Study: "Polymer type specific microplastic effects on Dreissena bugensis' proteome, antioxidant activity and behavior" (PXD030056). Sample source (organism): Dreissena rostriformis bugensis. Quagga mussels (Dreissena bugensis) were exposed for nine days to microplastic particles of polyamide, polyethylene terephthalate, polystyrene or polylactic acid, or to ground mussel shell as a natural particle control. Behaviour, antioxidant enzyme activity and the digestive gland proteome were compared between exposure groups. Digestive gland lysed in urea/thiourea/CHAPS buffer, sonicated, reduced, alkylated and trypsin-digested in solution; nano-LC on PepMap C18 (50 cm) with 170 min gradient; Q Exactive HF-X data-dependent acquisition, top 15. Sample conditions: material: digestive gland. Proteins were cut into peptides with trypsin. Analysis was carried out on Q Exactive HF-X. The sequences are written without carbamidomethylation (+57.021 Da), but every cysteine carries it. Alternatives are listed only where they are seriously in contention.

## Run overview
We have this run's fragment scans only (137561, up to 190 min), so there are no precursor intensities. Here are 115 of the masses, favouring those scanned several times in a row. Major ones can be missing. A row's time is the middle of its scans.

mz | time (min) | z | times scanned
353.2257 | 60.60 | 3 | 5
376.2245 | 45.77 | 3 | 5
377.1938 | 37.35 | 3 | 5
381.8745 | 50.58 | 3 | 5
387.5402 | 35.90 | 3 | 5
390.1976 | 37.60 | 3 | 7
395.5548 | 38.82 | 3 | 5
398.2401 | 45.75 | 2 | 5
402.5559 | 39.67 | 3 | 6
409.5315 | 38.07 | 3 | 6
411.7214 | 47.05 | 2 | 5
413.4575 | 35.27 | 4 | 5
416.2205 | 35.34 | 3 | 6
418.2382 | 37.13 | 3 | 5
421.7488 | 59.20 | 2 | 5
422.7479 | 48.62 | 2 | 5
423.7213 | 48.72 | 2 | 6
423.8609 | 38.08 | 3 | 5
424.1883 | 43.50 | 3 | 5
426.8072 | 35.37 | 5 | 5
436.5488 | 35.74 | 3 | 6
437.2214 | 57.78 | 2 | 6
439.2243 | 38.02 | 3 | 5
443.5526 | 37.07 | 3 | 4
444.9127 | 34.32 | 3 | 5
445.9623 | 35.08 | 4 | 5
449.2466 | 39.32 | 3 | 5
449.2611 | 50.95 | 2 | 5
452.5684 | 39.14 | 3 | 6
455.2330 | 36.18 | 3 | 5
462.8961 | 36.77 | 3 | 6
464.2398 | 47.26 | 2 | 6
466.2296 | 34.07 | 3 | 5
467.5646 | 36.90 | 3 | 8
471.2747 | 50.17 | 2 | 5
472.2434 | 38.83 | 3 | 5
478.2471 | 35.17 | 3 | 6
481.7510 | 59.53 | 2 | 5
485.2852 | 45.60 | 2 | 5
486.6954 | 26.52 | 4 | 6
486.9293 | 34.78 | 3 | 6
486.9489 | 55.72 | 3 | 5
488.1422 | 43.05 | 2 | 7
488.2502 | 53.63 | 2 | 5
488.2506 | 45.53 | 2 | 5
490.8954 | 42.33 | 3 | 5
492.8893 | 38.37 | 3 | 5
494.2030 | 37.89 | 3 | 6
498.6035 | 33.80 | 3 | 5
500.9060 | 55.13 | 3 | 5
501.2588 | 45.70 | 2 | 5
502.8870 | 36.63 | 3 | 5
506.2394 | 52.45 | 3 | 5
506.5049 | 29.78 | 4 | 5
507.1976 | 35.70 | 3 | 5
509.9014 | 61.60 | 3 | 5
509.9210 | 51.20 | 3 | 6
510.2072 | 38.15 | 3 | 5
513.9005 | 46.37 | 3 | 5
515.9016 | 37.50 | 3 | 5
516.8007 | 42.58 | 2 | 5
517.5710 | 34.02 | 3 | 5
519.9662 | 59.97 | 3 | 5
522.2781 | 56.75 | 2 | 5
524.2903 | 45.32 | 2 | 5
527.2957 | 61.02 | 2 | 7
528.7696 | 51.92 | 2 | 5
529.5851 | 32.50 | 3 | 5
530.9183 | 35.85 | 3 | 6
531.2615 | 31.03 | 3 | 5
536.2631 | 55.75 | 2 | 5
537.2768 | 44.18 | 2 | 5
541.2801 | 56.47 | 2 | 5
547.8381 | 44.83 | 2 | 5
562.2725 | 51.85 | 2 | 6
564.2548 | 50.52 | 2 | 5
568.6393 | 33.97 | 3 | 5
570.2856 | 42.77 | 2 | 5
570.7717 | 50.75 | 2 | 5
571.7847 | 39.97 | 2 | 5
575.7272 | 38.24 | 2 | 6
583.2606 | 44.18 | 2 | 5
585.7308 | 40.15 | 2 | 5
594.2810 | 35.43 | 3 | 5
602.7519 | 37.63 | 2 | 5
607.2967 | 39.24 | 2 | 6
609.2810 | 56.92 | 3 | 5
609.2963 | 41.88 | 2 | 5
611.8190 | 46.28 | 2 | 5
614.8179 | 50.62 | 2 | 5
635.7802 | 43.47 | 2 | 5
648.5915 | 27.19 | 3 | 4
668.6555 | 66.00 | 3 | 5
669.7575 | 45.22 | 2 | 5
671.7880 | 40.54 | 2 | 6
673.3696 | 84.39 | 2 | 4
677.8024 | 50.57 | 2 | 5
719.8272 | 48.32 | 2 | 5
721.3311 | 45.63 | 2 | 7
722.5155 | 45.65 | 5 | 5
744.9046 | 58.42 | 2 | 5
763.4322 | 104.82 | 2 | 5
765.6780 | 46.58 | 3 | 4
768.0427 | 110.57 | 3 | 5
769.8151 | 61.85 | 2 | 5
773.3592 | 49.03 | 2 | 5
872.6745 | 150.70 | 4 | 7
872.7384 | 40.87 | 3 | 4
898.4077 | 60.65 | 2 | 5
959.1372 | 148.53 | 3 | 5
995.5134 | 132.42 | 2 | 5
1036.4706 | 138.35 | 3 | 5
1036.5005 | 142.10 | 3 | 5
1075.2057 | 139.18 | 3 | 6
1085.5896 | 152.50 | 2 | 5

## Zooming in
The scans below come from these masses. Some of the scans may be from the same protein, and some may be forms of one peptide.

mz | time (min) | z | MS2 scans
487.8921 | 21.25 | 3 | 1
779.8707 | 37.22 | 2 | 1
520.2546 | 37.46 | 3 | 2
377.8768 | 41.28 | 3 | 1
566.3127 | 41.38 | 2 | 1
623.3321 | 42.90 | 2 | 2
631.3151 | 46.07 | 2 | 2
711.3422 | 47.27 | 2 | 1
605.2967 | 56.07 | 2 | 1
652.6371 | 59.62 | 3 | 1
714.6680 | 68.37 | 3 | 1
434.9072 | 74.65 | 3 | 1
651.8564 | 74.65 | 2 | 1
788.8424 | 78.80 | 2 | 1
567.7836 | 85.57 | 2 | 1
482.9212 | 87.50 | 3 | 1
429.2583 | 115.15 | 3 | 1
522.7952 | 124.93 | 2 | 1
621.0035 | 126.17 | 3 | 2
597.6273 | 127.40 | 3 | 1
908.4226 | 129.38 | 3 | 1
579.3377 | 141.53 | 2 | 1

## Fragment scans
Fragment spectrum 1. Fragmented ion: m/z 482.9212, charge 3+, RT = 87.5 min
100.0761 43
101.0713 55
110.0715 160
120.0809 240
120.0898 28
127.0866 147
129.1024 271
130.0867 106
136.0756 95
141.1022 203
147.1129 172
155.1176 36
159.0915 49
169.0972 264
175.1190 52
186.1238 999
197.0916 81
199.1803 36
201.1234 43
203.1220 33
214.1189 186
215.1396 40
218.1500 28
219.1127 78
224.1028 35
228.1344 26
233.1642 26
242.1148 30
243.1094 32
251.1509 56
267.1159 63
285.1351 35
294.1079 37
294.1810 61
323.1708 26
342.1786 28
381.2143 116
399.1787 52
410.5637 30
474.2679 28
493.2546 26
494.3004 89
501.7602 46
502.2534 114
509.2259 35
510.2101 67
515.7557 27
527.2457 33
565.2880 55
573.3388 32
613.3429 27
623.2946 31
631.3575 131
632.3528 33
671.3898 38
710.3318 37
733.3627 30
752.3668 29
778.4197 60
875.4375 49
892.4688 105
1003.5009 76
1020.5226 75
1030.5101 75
Ion assignments: {"y1": 147.11, "y2": 294.18, "y3": 381.21, "y4": 494.30, "y5": 631.36, "y6": 778.42, "y7": 892.47, "y8": 1020.52, "b2": 214.12, "y1-H2O": 129.10, "y1-NH3": 130.09, "y5-H2O": 613.34, "y7-NH3": 875.44, "y8-NH3": 1003.50, "y8-H2O++": 501.76, "y8-NH3++": 502.25, "b2-NH3": 197.09, "a2": 186.12, "internal LS": 201.12, "internal VQ": 228.13, "internal QN": 243.11, "internal HL": 251.15, "internal FH": 285.14, "internal NVQ": 342.18, "internal NFH": 399.18, "immonium Q": 101.07, "immonium H": 110.07, "immonium F": 120.08}
Top candidate: NVNVQNFHLSFK 0.99

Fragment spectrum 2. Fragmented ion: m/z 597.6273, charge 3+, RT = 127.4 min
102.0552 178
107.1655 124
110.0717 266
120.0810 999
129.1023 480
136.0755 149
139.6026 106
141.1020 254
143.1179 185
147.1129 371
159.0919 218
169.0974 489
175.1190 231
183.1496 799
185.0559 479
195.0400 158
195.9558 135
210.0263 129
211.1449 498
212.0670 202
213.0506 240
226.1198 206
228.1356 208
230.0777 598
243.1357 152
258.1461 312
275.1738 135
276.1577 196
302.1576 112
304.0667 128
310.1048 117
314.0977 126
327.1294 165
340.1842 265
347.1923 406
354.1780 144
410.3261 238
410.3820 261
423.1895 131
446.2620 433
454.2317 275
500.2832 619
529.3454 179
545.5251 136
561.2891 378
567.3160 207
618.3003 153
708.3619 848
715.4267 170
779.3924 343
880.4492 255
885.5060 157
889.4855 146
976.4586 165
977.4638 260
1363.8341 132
Ion assignments: {"y1": 147.11, "y2": 276.16, "y3": 347.19, "y4": 446.26, "y5": 561.29, "y6": 708.36, "y7": 779.39, "y8": 880.45, "b2": 230.08, "b3": 327.13, "y1-H2O": 129.10, "y2-H2O": 258.15, "y9-H2O": 976.46, "y9-NH3": 977.46, "b2-H2O": 212.07, "b2-NH3": 213.05, "b3-NH3": 310.10, "b4-NH3": 423.19, "internal PI-CO": 183.15, "internal PI": 211.14, "internal NL": 228.14, "internal IE": 243.14, "internal NPIE": 454.23, "internal PIENL": 567.32, "immonium E": 102.06, "immonium F": 120.08}
Top candidate: DNPIENLNTAFDVAEK at M+1 0.98

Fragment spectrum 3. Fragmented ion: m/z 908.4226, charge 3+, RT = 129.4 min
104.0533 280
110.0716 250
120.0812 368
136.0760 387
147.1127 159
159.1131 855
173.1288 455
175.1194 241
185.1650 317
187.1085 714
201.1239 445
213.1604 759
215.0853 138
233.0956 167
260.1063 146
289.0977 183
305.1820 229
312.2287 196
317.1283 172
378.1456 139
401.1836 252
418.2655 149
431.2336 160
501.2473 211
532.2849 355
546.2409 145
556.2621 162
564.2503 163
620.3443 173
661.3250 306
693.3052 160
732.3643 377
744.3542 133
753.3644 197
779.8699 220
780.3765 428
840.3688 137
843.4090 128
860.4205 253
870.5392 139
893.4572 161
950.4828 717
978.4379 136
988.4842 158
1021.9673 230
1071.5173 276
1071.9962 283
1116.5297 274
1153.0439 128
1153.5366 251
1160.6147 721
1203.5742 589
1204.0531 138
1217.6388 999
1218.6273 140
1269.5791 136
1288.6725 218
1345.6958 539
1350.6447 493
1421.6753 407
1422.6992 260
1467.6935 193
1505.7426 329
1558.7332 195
Ion assignments: {"y1": 175.12, "y4": 431.23, "y5": 532.28, "y6": 661.33, "y7": 732.36, "y8": 860.42, "y9": 988.48, "y11": 1116.53, "y12": 1203.57, "y13": 1350.64, "y14": 1421.68, "y15": 1558.73, "y15++": 779.87, "y18++": 978.44, "y19++": 1021.97, "y20++": 1071.52, "y21++": 1153.04, "b2": 187.11, "y8-NH3": 843.41, "b4-H2O": 401.18, "b5-H2O": 564.25, "a2": 159.11, "internal MT-H2O": 215.09, "internal MT": 233.10, "immonium M": 104.05, "immonium H": 110.07, "immonium F": 120.08, "immonium Y": 136.08, "y21++ M+1": 1153.54}
Top candidate: SVMTYVSAYYHAFSGAQQAETAANR 0.99

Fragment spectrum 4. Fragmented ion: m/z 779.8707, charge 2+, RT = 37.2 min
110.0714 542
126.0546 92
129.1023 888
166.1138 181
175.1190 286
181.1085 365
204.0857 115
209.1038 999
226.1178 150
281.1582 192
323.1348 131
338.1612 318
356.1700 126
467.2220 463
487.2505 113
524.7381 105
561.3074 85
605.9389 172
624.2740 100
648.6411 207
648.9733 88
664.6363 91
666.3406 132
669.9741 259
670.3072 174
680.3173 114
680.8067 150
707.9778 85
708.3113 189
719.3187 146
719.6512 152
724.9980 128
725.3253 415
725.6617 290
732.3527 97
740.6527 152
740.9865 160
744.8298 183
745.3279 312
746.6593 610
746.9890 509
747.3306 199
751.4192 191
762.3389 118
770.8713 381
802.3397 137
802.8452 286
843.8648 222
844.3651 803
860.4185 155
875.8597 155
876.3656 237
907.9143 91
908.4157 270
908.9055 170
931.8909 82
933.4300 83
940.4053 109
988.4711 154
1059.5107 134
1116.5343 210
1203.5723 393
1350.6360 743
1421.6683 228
Relative to scan 3, the neutral mass is about 1164.52 Da lighter. Shared peaks include scan 3's y1, y7, y8, y9, y11, y12, y13 and y14.
Ion assignments: {"y1": 175.12, "y7": 732.35, "y8": 860.42, "y9": 988.47, "y10": 1059.51, "y11": 1116.53, "y12": 1203.57, "y13": 1350.64, "y14": 1421.67, "b2": 209.10, "b3": 356.17, "b3-H2O": 338.16, "a2": 181.11, "p-H2O++": 770.87, "immonium H": 110.07}
Top candidate: HAFSGAQQAETAANR 0.99

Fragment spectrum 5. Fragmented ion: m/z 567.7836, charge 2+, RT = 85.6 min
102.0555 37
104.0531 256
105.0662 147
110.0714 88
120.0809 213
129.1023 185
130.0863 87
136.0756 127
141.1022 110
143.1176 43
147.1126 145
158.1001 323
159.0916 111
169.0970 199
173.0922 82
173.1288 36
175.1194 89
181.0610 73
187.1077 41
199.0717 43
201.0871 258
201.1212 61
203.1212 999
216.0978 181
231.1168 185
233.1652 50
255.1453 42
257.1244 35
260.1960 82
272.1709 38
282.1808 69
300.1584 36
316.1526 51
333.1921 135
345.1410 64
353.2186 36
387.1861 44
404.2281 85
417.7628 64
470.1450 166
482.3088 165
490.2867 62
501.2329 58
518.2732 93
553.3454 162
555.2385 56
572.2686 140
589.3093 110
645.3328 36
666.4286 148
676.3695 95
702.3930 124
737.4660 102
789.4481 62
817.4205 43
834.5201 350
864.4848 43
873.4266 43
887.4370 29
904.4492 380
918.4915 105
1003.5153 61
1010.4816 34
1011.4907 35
Ion assignments: {"y1": 147.11, "y2": 333.19, "y3": 404.23, "y4": 518.27, "y5": 589.31, "y6": 702.39, "y7": 817.42, "y8": 904.45, "y9": 1003.52, "b2": 231.12, "y1-H2O": 129.10, "y1-NH3": 130.09, "a2": 203.12, "internal ANA": 257.12, "internal SDI": 316.15, "internal SDIA": 387.19, "immonium M": 104.05, "immonium W": 159.09}
Top candidate: MVSDIANAWK 0.99

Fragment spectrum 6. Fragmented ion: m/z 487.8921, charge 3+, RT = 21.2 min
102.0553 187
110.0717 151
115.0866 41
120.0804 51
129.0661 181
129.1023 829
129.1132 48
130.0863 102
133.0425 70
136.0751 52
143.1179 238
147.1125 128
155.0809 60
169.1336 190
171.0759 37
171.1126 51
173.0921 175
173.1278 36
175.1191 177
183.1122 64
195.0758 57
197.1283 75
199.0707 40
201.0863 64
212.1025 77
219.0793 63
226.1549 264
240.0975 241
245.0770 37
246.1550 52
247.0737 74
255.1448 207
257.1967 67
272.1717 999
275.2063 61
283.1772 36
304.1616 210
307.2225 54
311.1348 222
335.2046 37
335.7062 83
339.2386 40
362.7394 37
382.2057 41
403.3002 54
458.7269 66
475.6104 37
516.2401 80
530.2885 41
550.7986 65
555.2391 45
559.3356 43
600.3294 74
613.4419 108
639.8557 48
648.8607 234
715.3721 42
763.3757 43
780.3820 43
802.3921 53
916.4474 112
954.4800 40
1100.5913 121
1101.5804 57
Ion assignments: {"y1": 175.12, "y2": 304.16, "y4": 516.24, "y6": 715.37, "y8": 916.45, "y8++": 458.73, "b2": 201.09, "a2": 173.09, "immonium E": 102.06, "immonium R": 129.11}
Top candidate: AEDMVNSAKPDER 0.90

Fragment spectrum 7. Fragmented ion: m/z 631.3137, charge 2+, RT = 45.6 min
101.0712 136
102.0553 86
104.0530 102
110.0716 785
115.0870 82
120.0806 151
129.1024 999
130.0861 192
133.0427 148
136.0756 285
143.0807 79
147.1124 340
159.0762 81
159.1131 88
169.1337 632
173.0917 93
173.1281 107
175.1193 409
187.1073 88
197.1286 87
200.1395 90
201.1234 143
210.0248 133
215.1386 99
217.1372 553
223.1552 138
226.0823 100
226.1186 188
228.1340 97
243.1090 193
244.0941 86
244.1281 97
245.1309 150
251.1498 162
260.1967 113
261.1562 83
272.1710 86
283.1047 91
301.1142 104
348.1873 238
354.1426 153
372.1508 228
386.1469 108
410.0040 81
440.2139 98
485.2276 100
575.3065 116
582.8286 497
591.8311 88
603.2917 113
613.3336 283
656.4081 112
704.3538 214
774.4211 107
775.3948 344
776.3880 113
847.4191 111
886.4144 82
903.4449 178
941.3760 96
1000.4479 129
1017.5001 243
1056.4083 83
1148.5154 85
Ion assignments: {"y1": 147.11, "y2": 261.16, "y3": 348.19, "y5": 575.31, "y6": 704.35, "y7": 775.39, "y8": 903.44, "y9": 1017.50, "y10": 1148.52, "b2": 245.13, "y1-H2O": 129.10, "y1-NH3": 130.09, "y2-NH3": 244.13, "y8-NH3": 886.41, "a2": 217.14, "immonium Q": 101.07, "immonium E": 102.06, "immonium M": 104.05}
Top candidate: LMNQAENISNK 0.99

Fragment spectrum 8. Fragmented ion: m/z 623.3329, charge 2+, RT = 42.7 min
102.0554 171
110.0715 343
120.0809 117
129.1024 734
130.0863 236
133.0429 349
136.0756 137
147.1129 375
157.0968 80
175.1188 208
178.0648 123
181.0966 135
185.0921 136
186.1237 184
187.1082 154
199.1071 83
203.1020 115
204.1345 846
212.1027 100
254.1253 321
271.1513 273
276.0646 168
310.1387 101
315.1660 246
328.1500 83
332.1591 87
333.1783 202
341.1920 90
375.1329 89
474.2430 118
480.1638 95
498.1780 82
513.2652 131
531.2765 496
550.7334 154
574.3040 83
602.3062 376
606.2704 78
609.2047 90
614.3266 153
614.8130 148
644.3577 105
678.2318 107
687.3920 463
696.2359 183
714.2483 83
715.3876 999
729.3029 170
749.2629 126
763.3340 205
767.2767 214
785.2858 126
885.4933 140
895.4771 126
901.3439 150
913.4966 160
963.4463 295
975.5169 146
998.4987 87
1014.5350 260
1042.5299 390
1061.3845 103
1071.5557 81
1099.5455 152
Ion assignments: {"y1": 147.11, "y2": 204.13, "y3": 333.18, "y5": 531.28, "y6": 644.36, "y9": 975.52, "b2": 271.15, "b5": 602.31, "b6": 715.39, "b8": 913.50, "b9": 1042.53, "b10": 1099.55, "y1-H2O": 129.10, "y1-NH3": 130.09, "y2-H2O": 186.12, "y2-NH3": 187.11, "y3-H2O": 315.17, "y5-H2O": 513.27, "b2-NH3": 254.13, "b8-H2O": 895.48, "a6": 687.39, "a8": 885.49, "a9": 1014.54, "a10": 1071.56, "p-H2O++": 614.33, "p-NH3++": 614.81, "internal PT-H2O": 181.10, "internal PT": 199.11, "internal PTE-H2O": 310.14, "internal PTE": 328.15, "internal PAY": 332.16, "immonium E": 102.06, "immonium Y": 136.08}
Top candidate: NRPAYLPTEGK 0.99

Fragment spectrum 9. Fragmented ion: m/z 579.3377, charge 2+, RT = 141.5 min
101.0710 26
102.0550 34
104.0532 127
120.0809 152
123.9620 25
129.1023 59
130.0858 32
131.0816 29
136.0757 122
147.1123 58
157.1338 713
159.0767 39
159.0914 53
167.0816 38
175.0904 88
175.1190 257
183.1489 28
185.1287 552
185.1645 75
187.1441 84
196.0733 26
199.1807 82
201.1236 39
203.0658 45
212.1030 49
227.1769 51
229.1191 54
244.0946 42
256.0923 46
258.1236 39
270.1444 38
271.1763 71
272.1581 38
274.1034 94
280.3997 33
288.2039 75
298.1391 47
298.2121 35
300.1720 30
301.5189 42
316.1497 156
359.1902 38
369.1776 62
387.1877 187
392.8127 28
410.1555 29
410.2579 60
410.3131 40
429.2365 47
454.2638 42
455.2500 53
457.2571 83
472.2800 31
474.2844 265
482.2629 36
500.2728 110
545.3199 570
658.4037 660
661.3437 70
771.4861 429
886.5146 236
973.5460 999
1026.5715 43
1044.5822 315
Ion assignments: {"y1": 175.12, "y2": 288.20, "y3": 474.28, "y4": 545.32, "y5": 658.40, "y6": 771.49, "y7": 886.51, "y8": 973.55, "y9": 1044.58, "b2": 185.13, "b3": 272.16, "b4": 387.19, "b5": 500.27, "y2-NH3": 271.18, "y3-NH3": 457.26, "y9-H2O": 1026.57, "b4-H2O": 369.18, "b5-H2O": 482.26, "a2": 157.13, "a4": 359.19, "a5": 472.28, "internal AS-CO": 131.08, "internal AS": 159.08, "internal LL-CO": 199.18, "internal DL-CO": 201.12, "internal SD": 203.07, "internal LL": 227.18, "internal DL": 229.12, "internal ASD-H2O": 256.09, "internal AW": 258.12, "internal ASD": 274.10, "internal SDL-H2O": 298.14, "internal LLA": 298.21, "internal WI": 300.17, "internal SDL": 316.15, "internal SDLL": 429.24, "immonium W": 159.09}
Top candidate: LASDLLAWIR 0.99

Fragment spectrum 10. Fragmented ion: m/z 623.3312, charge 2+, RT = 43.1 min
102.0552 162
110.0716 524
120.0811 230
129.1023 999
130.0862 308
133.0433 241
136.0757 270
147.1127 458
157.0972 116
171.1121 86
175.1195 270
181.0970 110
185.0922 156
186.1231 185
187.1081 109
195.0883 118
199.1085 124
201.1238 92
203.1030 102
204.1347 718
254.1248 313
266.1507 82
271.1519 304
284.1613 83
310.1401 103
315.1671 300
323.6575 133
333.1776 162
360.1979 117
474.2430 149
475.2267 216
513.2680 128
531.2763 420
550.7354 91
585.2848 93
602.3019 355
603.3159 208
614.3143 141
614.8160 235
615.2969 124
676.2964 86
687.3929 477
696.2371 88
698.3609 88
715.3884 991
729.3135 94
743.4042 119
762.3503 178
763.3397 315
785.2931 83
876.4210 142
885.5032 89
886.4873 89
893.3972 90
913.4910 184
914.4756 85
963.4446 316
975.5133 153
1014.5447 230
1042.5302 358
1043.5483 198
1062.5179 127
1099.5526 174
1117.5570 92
Same precursor as scan 8 and at about the same time. Recurring here: scan 8's b8, b9, b10, y1, y2, y3, y5 and y9.
Ion assignments: {"y1": 147.11, "y2": 204.13, "y3": 333.18, "y5": 531.28, "y9": 975.51, "b2": 271.15, "b5": 602.30, "b6": 715.39, "b8": 913.49, "b9": 1042.53, "b10": 1099.55, "y1-H2O": 129.10, "y1-NH3": 130.09, "y2-H2O": 186.12, "y2-NH3": 187.11, "y3-H2O": 315.17, "y5-H2O": 513.27, "b2-NH3": 254.12, "b6-NH3": 698.36, "a6": 687.39, "p-NH3++": 614.82, "internal PT-CO": 171.11, "internal PT-H2O": 181.10, "internal PT": 199.11, "immonium E": 102.06, "immonium Y": 136.08}
Top candidate: NRPAYLPTEGK 0.99

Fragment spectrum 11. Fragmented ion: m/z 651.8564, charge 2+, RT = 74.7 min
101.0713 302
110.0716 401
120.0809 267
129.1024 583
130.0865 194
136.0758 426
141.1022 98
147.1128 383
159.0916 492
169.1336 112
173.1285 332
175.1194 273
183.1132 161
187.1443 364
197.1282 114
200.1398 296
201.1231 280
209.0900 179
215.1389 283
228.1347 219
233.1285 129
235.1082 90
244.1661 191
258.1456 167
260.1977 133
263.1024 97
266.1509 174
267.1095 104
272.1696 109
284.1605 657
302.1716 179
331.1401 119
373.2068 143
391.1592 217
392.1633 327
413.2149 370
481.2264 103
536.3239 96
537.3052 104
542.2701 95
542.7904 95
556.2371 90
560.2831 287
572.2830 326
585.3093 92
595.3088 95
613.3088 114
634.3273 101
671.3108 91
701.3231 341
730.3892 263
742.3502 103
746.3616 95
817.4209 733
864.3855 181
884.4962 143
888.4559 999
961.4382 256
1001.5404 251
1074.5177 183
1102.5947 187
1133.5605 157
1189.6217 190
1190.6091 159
Ion assignments: {"y1": 147.11, "y3": 413.21, "y4": 560.28, "y6": 730.39, "y7": 817.42, "y8": 888.46, "y9": 1001.54, "y10": 1102.59, "y11": 1189.62, "y11++": 595.31, "b2": 201.12, "b3": 302.17, "y1-H2O": 129.10, "y1-NH3": 130.09, "y2-H2O": 258.15, "y4-H2O": 542.27, "y10-H2O++": 542.79, "b2-H2O": 183.11, "b3-H2O": 284.16, "a2": 173.13, "internal TL-CO": 187.14, "internal TL-H2O": 197.13, "internal TL": 215.14, "internal HE": 267.11, "internal STLA": 373.21, "immonium H": 110.07, "immonium F": 120.08}
Top candidate: ISTLASGIFHEK 0.99

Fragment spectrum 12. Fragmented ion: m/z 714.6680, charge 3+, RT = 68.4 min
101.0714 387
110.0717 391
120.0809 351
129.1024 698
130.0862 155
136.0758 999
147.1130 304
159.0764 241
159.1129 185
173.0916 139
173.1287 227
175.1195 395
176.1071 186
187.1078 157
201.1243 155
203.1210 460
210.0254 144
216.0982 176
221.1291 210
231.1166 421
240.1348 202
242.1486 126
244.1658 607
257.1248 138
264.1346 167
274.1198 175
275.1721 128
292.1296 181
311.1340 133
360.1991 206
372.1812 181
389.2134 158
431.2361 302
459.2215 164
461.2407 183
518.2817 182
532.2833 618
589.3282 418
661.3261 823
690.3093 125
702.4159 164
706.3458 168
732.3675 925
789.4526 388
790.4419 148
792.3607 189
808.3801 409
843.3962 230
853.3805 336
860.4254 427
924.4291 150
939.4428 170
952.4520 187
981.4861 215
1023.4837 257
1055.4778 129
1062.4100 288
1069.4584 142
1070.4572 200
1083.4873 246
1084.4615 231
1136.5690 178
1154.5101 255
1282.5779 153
Relative to scan 3, this peptide measures about 581.26 Da lighter. Shared peaks include scan 3's y1, y4, y5, y6, y7 and y8.
Ion assignments: {"y1": 175.12, "y3": 360.20, "y4": 431.24, "y5": 532.28, "y6": 661.33, "y7": 732.37, "y8": 860.43, "b2": 187.11, "b7": 792.36, "b8": 939.44, "b10": 1083.49, "b11": 1154.51, "b12": 1282.58, "y8-NH3": 843.40, "b3-H2O": 240.13, "a2": 159.11, "internal SA": 159.08, "internal TA": 173.09, "internal SGA": 216.10, "internal QQ": 257.12, "internal FSG-H2O": 274.12, "internal FSG": 292.13, "immonium Q": 101.07, "immonium H": 110.07, "immonium F": 120.08, "immonium Y": 136.08}
Top candidate: VSAYYHAFSGAQQAETAANR 0.99

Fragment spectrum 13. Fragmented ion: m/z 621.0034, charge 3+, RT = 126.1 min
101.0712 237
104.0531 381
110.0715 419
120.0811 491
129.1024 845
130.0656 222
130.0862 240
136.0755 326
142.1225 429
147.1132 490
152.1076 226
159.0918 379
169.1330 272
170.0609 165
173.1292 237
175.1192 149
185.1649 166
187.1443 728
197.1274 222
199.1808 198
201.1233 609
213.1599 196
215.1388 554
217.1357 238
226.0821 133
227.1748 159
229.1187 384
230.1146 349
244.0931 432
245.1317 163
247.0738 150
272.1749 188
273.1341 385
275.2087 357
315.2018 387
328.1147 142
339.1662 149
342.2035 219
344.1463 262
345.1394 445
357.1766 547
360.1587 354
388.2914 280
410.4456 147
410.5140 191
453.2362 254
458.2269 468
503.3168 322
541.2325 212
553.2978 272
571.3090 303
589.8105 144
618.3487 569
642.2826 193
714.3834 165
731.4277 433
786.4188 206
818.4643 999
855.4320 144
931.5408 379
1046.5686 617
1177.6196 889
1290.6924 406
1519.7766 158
Ion assignments: none
Top candidate: no peptide assigned

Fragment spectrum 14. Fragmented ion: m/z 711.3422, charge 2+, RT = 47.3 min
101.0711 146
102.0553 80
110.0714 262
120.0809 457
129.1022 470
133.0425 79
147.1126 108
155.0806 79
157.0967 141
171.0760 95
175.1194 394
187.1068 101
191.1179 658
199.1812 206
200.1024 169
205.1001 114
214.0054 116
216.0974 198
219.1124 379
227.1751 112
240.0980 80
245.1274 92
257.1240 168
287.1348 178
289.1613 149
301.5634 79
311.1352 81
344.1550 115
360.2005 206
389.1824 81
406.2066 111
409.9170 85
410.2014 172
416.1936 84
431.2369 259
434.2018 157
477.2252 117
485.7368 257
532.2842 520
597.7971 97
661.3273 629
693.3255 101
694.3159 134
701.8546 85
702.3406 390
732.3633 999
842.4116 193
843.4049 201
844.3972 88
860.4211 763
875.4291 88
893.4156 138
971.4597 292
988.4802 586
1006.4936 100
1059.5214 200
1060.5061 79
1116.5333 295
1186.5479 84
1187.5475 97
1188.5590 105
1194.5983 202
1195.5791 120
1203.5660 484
Relative to scan 4, this peptide measures about 137.06 Da lighter. Shared peaks include scan 4's y1, y7, y8, y9, y10, y11 and y12. Moved by the same mass: scan 4's b3 to 219.11 (b2 here).
Ion assignments: {"y1": 175.12, "y2": 289.16, "y3": 360.20, "y4": 431.24, "y5": 532.28, "y6": 661.33, "y7": 732.36, "y8": 860.42, "y9": 988.48, "y10": 1059.52, "y11": 1116.53, "y12": 1203.57, "b2": 219.11, "b5": 434.20, "y8-H2O": 842.41, "y8-NH3": 843.40, "y9-NH3": 971.46, "y9-H2O++": 485.74, "y12-NH3": 1186.55, "b5-H2O": 416.19, "a2": 191.12, "a5": 406.21, "p-H2O++": 702.34, "internal AQ": 200.10, "internal SGA": 216.10, "internal QQ": 257.12, "internal SGAQ": 344.16, "immonium Q": 101.07, "immonium E": 102.06, "immonium F": 120.08, "y12-NH3 M+1": 1187.55, "y12-NH3 M+2": 1188.56}
Top candidate: AFSGAQQAETAANR 0.99

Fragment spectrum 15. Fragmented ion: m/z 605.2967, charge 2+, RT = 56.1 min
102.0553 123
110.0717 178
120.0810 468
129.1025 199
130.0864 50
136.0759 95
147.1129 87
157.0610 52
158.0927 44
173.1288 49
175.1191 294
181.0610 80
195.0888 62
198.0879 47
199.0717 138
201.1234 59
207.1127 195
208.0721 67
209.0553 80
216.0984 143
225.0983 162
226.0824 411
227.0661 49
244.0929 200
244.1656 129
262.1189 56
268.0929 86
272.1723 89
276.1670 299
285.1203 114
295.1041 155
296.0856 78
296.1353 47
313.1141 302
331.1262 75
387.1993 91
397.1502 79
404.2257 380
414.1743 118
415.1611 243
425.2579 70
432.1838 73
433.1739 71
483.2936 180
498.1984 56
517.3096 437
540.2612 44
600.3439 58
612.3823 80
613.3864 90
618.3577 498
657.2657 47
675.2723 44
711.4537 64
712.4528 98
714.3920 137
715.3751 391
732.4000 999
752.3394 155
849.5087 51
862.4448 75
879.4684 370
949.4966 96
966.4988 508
Ion assignments: {"y1": 175.12, "y2": 276.17, "y3": 404.23, "y4": 517.31, "y5": 618.36, "y6": 732.40, "y7": 879.47, "y8": 966.50, "b2": 244.09, "b3": 331.13, "y1-NH3": 158.09, "y3-NH3": 387.20, "y5-H2O": 600.34, "y6-H2O": 714.39, "y6-NH3": 715.38, "y7-NH3": 862.44, "b2-H2O": 226.08, "b2-NH3": 227.07, "b3-H2O": 313.11, "b6-H2O": 675.27, "a1": 102.06, "a2": 216.10, "internal FN": 262.12, "immonium F": 120.08}
Top candidate: ENSFNTLQTR 0.99

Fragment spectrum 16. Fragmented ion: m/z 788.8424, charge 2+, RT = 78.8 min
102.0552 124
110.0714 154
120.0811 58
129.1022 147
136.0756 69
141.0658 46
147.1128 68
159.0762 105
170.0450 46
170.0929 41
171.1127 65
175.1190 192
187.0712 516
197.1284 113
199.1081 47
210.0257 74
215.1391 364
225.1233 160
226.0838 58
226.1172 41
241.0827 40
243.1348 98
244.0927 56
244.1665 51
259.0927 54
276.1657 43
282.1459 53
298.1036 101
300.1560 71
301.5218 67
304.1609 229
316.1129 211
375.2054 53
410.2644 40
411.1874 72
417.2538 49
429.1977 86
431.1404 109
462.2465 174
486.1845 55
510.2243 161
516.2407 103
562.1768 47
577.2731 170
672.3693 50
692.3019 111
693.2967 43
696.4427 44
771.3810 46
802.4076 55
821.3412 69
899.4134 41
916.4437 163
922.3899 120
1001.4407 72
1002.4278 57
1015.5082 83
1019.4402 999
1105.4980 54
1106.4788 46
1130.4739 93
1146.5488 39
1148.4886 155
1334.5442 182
Against scan 6, this peptide measures about 115.02 Da heavier. The peaks in common include that scan's y1, y2, y4 and y8.
Ion assignments: {"y1": 175.12, "y2": 304.16, "y4": 516.24, "y7": 802.41, "y8": 916.44, "y9": 1015.51, "y10": 1146.55, "b2": 187.07, "b3": 316.11, "b4": 431.14, "b5": 562.18, "y8-NH3": 899.41, "b3-H2O": 298.10, "a2": 159.08, "immonium E": 102.06}
Top candidate: DAEDMVNSAKPDER 0.90

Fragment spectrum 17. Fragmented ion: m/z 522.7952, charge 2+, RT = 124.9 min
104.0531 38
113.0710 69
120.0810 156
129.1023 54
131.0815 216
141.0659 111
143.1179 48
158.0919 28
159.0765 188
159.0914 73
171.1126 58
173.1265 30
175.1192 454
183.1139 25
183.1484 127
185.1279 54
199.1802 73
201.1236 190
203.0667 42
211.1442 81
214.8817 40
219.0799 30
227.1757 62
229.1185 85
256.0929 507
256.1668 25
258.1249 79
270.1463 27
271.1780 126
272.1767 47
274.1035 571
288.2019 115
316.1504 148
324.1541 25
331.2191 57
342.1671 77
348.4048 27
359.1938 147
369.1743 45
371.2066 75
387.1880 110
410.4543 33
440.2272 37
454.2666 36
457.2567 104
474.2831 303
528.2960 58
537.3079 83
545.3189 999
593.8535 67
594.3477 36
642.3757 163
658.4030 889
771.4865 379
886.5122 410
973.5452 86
Against scan 9, this peptide measures about 113.09 Da lighter. Recurring here: scan 9's y1, y2, y3, y4, y5, y6, y7 and y8. Shifted by that mass: scan 9's b3 to 159.08 (b2 here), b4 to 274.10 (b3 here), b5 to 387.19 (b4 here).
Ion assignments: {"y1": 175.12, "y2": 288.20, "y3": 474.28, "y4": 545.32, "y5": 658.40, "y6": 771.49, "y7": 886.51, "y8": 973.55, "b2": 159.08, "b3": 274.10, "b4": 387.19, "y1-NH3": 158.09, "y2-NH3": 271.18, "y3-NH3": 457.26, "y4-NH3": 528.30, "b2-H2O": 141.07, "b3-H2O": 256.09, "b4-H2O": 369.17, "a2": 131.08, "a4": 359.19, "internal LA": 185.13, "internal LL-CO": 199.18, "internal DL-CO": 201.12, "internal SD": 203.07, "internal LL": 227.18, "internal DL": 229.12, "internal AW": 258.12, "internal SDL": 316.15, "internal LAW": 371.21, "immonium W": 159.09}
Top candidate: ASDLLAWIR 0.99

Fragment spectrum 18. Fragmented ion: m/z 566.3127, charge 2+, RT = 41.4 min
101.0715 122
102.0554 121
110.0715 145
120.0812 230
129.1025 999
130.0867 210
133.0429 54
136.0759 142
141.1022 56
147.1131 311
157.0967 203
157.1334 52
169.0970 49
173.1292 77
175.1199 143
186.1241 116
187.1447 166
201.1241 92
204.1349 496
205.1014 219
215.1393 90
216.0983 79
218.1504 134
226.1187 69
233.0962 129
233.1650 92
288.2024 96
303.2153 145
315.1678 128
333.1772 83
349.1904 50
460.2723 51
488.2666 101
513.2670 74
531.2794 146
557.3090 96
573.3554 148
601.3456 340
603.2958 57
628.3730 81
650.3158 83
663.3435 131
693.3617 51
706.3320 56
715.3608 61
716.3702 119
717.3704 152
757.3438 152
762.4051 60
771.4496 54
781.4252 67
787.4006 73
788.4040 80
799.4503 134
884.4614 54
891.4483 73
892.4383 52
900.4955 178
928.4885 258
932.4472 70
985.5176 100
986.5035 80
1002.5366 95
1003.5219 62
Relative to scan 10, this peptide measures about 114.04 Da lighter. The peaks in common include that scan's y1, y2, y3 and y5. Shifted by that mass: that scan's b5 to 488.27 (b4 here), b6 to 601.35 (b5 here), b8 to 799.45 (b7 here), b9 to 928.49 (b8 here), b10 to 985.52 (b9 here).
Ion assignments: {"y1": 147.11, "y2": 204.13, "y3": 333.18, "y5": 531.28, "b4": 488.27, "b5": 601.35, "b7": 799.45, "b8": 928.49, "b9": 985.52, "y1-H2O": 129.10, "y1-NH3": 130.09, "y2-H2O": 186.12, "y3-H2O": 315.17, "y5-H2O": 513.27, "a5": 573.36, "a7": 771.45, "a8": 900.50, "p-H2O++": 557.31, "immonium E": 102.06, "immonium Y": 136.08}
Top candidate: RPAYLPTEGK 0.99

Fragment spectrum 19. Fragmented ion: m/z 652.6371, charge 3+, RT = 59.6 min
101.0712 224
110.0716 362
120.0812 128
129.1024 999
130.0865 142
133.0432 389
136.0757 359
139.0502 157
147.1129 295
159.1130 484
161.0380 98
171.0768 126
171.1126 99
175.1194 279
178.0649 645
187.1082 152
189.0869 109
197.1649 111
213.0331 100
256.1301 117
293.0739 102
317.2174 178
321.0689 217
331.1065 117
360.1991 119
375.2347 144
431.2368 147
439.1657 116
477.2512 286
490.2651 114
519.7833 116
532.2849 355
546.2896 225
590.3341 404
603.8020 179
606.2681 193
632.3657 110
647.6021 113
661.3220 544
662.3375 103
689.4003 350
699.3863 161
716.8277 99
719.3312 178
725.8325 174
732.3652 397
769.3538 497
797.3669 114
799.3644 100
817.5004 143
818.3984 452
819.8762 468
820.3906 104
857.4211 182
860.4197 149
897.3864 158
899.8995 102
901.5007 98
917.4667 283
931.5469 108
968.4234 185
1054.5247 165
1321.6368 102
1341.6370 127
Compared with scan 12, the neutral mass is about 186.09 Da lighter. Shared peaks include scan 12's y1, y3, y4, y5, y6, y7 and y8. Moved by the same mass: that scan's b7 to 606.27 (b5 here), b10 to 897.39 (b8 here), b11 to 968.42 (b9 here).
Ion assignments: {"y1": 175.12, "y3": 360.20, "y4": 431.24, "y5": 532.28, "y6": 661.32, "y7": 732.37, "y8": 860.42, "b5": 606.27, "b8": 897.39, "b9": 968.42, "immonium Q": 101.07, "immonium H": 110.07, "immonium F": 120.08, "immonium Y": 136.08}
Top candidate: AYYHAFSGAQQAETAANR 0.99

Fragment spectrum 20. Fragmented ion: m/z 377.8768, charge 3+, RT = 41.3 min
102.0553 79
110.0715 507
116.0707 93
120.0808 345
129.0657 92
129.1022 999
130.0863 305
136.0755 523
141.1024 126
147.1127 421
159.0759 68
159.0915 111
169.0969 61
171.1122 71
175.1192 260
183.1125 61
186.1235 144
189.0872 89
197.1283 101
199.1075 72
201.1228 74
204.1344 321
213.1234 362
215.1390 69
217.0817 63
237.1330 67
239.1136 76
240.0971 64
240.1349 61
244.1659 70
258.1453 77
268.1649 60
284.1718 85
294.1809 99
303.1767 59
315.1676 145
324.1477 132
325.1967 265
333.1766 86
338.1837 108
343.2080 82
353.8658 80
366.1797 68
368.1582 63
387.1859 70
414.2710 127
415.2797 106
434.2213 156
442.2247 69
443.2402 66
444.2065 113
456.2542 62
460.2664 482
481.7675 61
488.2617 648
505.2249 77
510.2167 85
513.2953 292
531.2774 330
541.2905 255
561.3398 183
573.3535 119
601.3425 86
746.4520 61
The same neutral mass as scan 18, in a different charge state and at about the same time. Shared peaks include scan 18's b4, b5, y1, y2, y3 and y5.
Ion assignments: {"y1": 147.11, "y2": 204.13, "y3": 333.18, "y4": 434.22, "y5": 531.28, "b3": 325.20, "b4": 488.26, "b5": 601.34, "y1-H2O": 129.10, "y1-NH3": 130.09, "y2-H2O": 186.12, "y3-H2O": 315.17, "b2-NH3": 237.13, "a4": 460.27, "a5": 573.35, "immonium E": 102.06, "immonium Y": 136.08}
Top candidate: RPAYLPTEGK 0.99

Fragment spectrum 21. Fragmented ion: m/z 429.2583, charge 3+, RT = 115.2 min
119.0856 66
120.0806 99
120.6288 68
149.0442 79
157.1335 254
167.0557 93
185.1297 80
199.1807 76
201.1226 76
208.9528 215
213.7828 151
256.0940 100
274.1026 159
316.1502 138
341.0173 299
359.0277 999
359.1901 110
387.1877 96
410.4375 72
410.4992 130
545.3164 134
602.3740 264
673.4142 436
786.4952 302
Compared with scan 9, the neutral mass is about 128.09 Da heavier. The peaks in common include that scan's b2 and b4. Shifted by that mass: that scan's y3 to 602.37 (y4 here), y4 to 673.41 (y5 here), y5 to 786.50 (y6 here).
Ion assignments: {"y4": 602.37, "y5": 673.41, "y6": 786.50, "b2": 185.13, "b4": 387.19, "a2": 157.13, "a4": 359.19, "internal ASD-H2O": 256.09, "internal ASD": 274.10, "internal SDL": 316.15}
Top candidate: LASDLLAWIRK 0.95

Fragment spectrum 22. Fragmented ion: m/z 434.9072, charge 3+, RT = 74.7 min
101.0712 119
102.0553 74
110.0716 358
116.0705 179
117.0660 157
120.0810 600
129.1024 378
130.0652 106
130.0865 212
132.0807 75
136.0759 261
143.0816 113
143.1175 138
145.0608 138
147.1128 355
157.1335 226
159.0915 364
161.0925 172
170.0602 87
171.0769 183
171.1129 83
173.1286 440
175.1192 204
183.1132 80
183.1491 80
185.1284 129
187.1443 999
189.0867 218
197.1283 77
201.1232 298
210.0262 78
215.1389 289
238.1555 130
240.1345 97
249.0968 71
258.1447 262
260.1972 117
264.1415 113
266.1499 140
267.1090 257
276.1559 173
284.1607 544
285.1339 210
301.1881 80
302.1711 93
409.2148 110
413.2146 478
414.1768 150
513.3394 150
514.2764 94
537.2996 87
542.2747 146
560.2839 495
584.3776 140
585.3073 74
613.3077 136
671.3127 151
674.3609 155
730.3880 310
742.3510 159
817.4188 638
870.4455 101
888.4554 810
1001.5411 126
Same neutral mass as scan 11, in a different charge state and at about the same time. Recurring here: scan 11's b3, y1, y3, y4, y6, y7, y8 and y9.
Ion assignments: {"y1": 147.11, "y2": 276.16, "y3": 413.21, "y4": 560.28, "y6": 730.39, "y7": 817.42, "y7++": 409.21, "y8": 888.46, "y9": 1001.54, "b2": 201.12, "b3": 302.17, "y1-H2O": 129.10, "y1-NH3": 130.09, "y2-H2O": 258.14, "y4-H2O": 542.27, "y8-H2O": 870.45, "b2-H2O": 183.11, "b3-H2O": 284.16, "a2": 173.13, "internal SG-CO": 117.07, "internal GI-CO": 143.12, "internal SG": 145.06, "internal LA-CO": 157.13, "internal ST-CO": 161.09, "internal ST-H2O": 171.08, "internal GI": 171.11, "internal LA": 185.13, "internal TL-CO": 187.14, "internal ST": 189.09, "internal TL-H2O": 197.13, "internal TL": 215.14, "internal HE-H2O": 249.10, "internal HE": 267.11, "internal FH": 285.13, "internal FHE": 414.18, "immonium E": 102.06, "immonium H": 110.07, "immonium F": 120.08}
Top candidate: ISTLASGIFHEK 0.99

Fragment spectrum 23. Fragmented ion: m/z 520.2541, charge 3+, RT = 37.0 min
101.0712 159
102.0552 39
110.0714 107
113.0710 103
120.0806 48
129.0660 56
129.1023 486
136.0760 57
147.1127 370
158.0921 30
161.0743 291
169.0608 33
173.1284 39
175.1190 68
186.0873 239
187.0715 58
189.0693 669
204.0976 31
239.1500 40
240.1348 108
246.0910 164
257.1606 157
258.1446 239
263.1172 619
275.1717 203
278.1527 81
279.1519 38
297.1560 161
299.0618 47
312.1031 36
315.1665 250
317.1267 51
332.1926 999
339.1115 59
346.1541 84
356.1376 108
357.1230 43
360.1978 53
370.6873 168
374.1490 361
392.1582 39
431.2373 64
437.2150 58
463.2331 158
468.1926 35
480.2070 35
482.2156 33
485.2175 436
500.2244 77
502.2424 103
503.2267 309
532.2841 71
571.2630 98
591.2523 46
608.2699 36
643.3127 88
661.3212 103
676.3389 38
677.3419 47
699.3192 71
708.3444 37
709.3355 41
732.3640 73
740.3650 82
Compared with scan 14, this peptide measures about 137.07 Da heavier. Recurring here: scan 14's y1, y3, y4, y5, y6 and y7. Moved by the same mass: scan 14's b5 to 571.26 (b6 here).
Ion assignments: {"y1": 175.12, "y3": 360.20, "y4": 431.24, "y5": 532.28, "y6": 661.32, "y7": 732.36, "b5": 500.22, "b6": 571.26, "b7": 699.32, "y1-NH3": 158.09, "y6-H2O": 643.31, "b5-H2O": 482.22, "immonium Q": 101.07, "immonium E": 102.06, "immonium H": 110.07, "immonium F": 120.08}
Top candidate: HAFSGAQQAETAANR 0.90

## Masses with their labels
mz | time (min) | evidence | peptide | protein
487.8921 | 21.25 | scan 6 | AEDMVNSAKPDER | F-actin cross-linking protein (A0A9D4KXE1)
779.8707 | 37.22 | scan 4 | HAFSGAQQAETAANR | F-actin cross-linking protein (A0A9D4KXE1)
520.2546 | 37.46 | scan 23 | HAFSGAQQAETAANR | F-actin cross-linking protein (A0A9D4KXE1)
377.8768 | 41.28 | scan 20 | RPAYLPTEGK | F-actin cross-linking protein (A0A9D4KXE1)
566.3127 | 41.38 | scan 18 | RPAYLPTEGK | F-actin cross-linking protein (A0A9D4KXE1)
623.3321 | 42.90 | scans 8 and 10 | NRPAYLPTEGK | F-actin cross-linking protein (A0A9D4KXE1)
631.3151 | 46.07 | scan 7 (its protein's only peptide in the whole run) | LMNQAENISNK | Conserved oligomeric Golgi complex subunit 3 (A0A9D4G8W6) (rests on one peptide)
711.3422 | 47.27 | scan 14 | AFSGAQQAETAANR | F-actin cross-linking protein (A0A9D4KXE1)
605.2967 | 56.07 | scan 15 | ENSFNTLQTR | F-actin cross-linking protein (A0A9D4KXE1)
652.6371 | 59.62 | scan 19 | AYYHAFSGAQQAETAANR | F-actin cross-linking protein (A0A9D4KXE1)
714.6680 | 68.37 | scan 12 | VSAYYHAFSGAQQAETAANR | F-actin cross-linking protein (A0A9D4KXE1)
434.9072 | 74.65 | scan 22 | ISTLASGIFHEK | EIF3j (A0A9D4QR47)
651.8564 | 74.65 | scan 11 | ISTLASGIFHEK | EIF3j (A0A9D4QR47)
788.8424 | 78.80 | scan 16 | DAEDMVNSAKPDER | F-actin cross-linking protein (A0A9D4KXE1)
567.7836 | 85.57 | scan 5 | MVSDIANAWK | F-actin cross-linking protein (A0A9D4KXE1)
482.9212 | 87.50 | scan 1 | NVNVQNFHLSFK | F-actin cross-linking protein (A0A9D4KXE1)
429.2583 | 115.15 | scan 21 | LASDLLAWIRK | F-actin cross-linking protein (A0A9D4KXE1)
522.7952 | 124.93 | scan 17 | ASDLLAWIR | F-actin cross-linking protein (A0A9D4KXE1)
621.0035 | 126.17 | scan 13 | no label | -
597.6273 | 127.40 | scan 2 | DNPIENLNTAFDVAEK at M+1 | F-actin cross-linking protein (A0A9D4KXE1)
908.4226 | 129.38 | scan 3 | SVMTYVSAYYHAFSGAQQAETAANR | F-actin cross-linking protein (A0A9D4KXE1)
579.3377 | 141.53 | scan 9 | LASDLLAWIR | F-actin cross-linking protein (A0A9D4KXE1)

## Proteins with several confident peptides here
- Scans 1, 2, 3, 4, 5, 6, 8, 9, 10, 12, 14, 15, 16, 17, 18, 19, 20, 21 and 23: 16 peptides of F-actin cross-linking protein (DPMN_090261, A0A9D4KXE1, Dreissena polymorpha). These scans cover residues 162-173, 198-213, 222-260, 281-291, 334-343 and 348-368 of its 927 residues.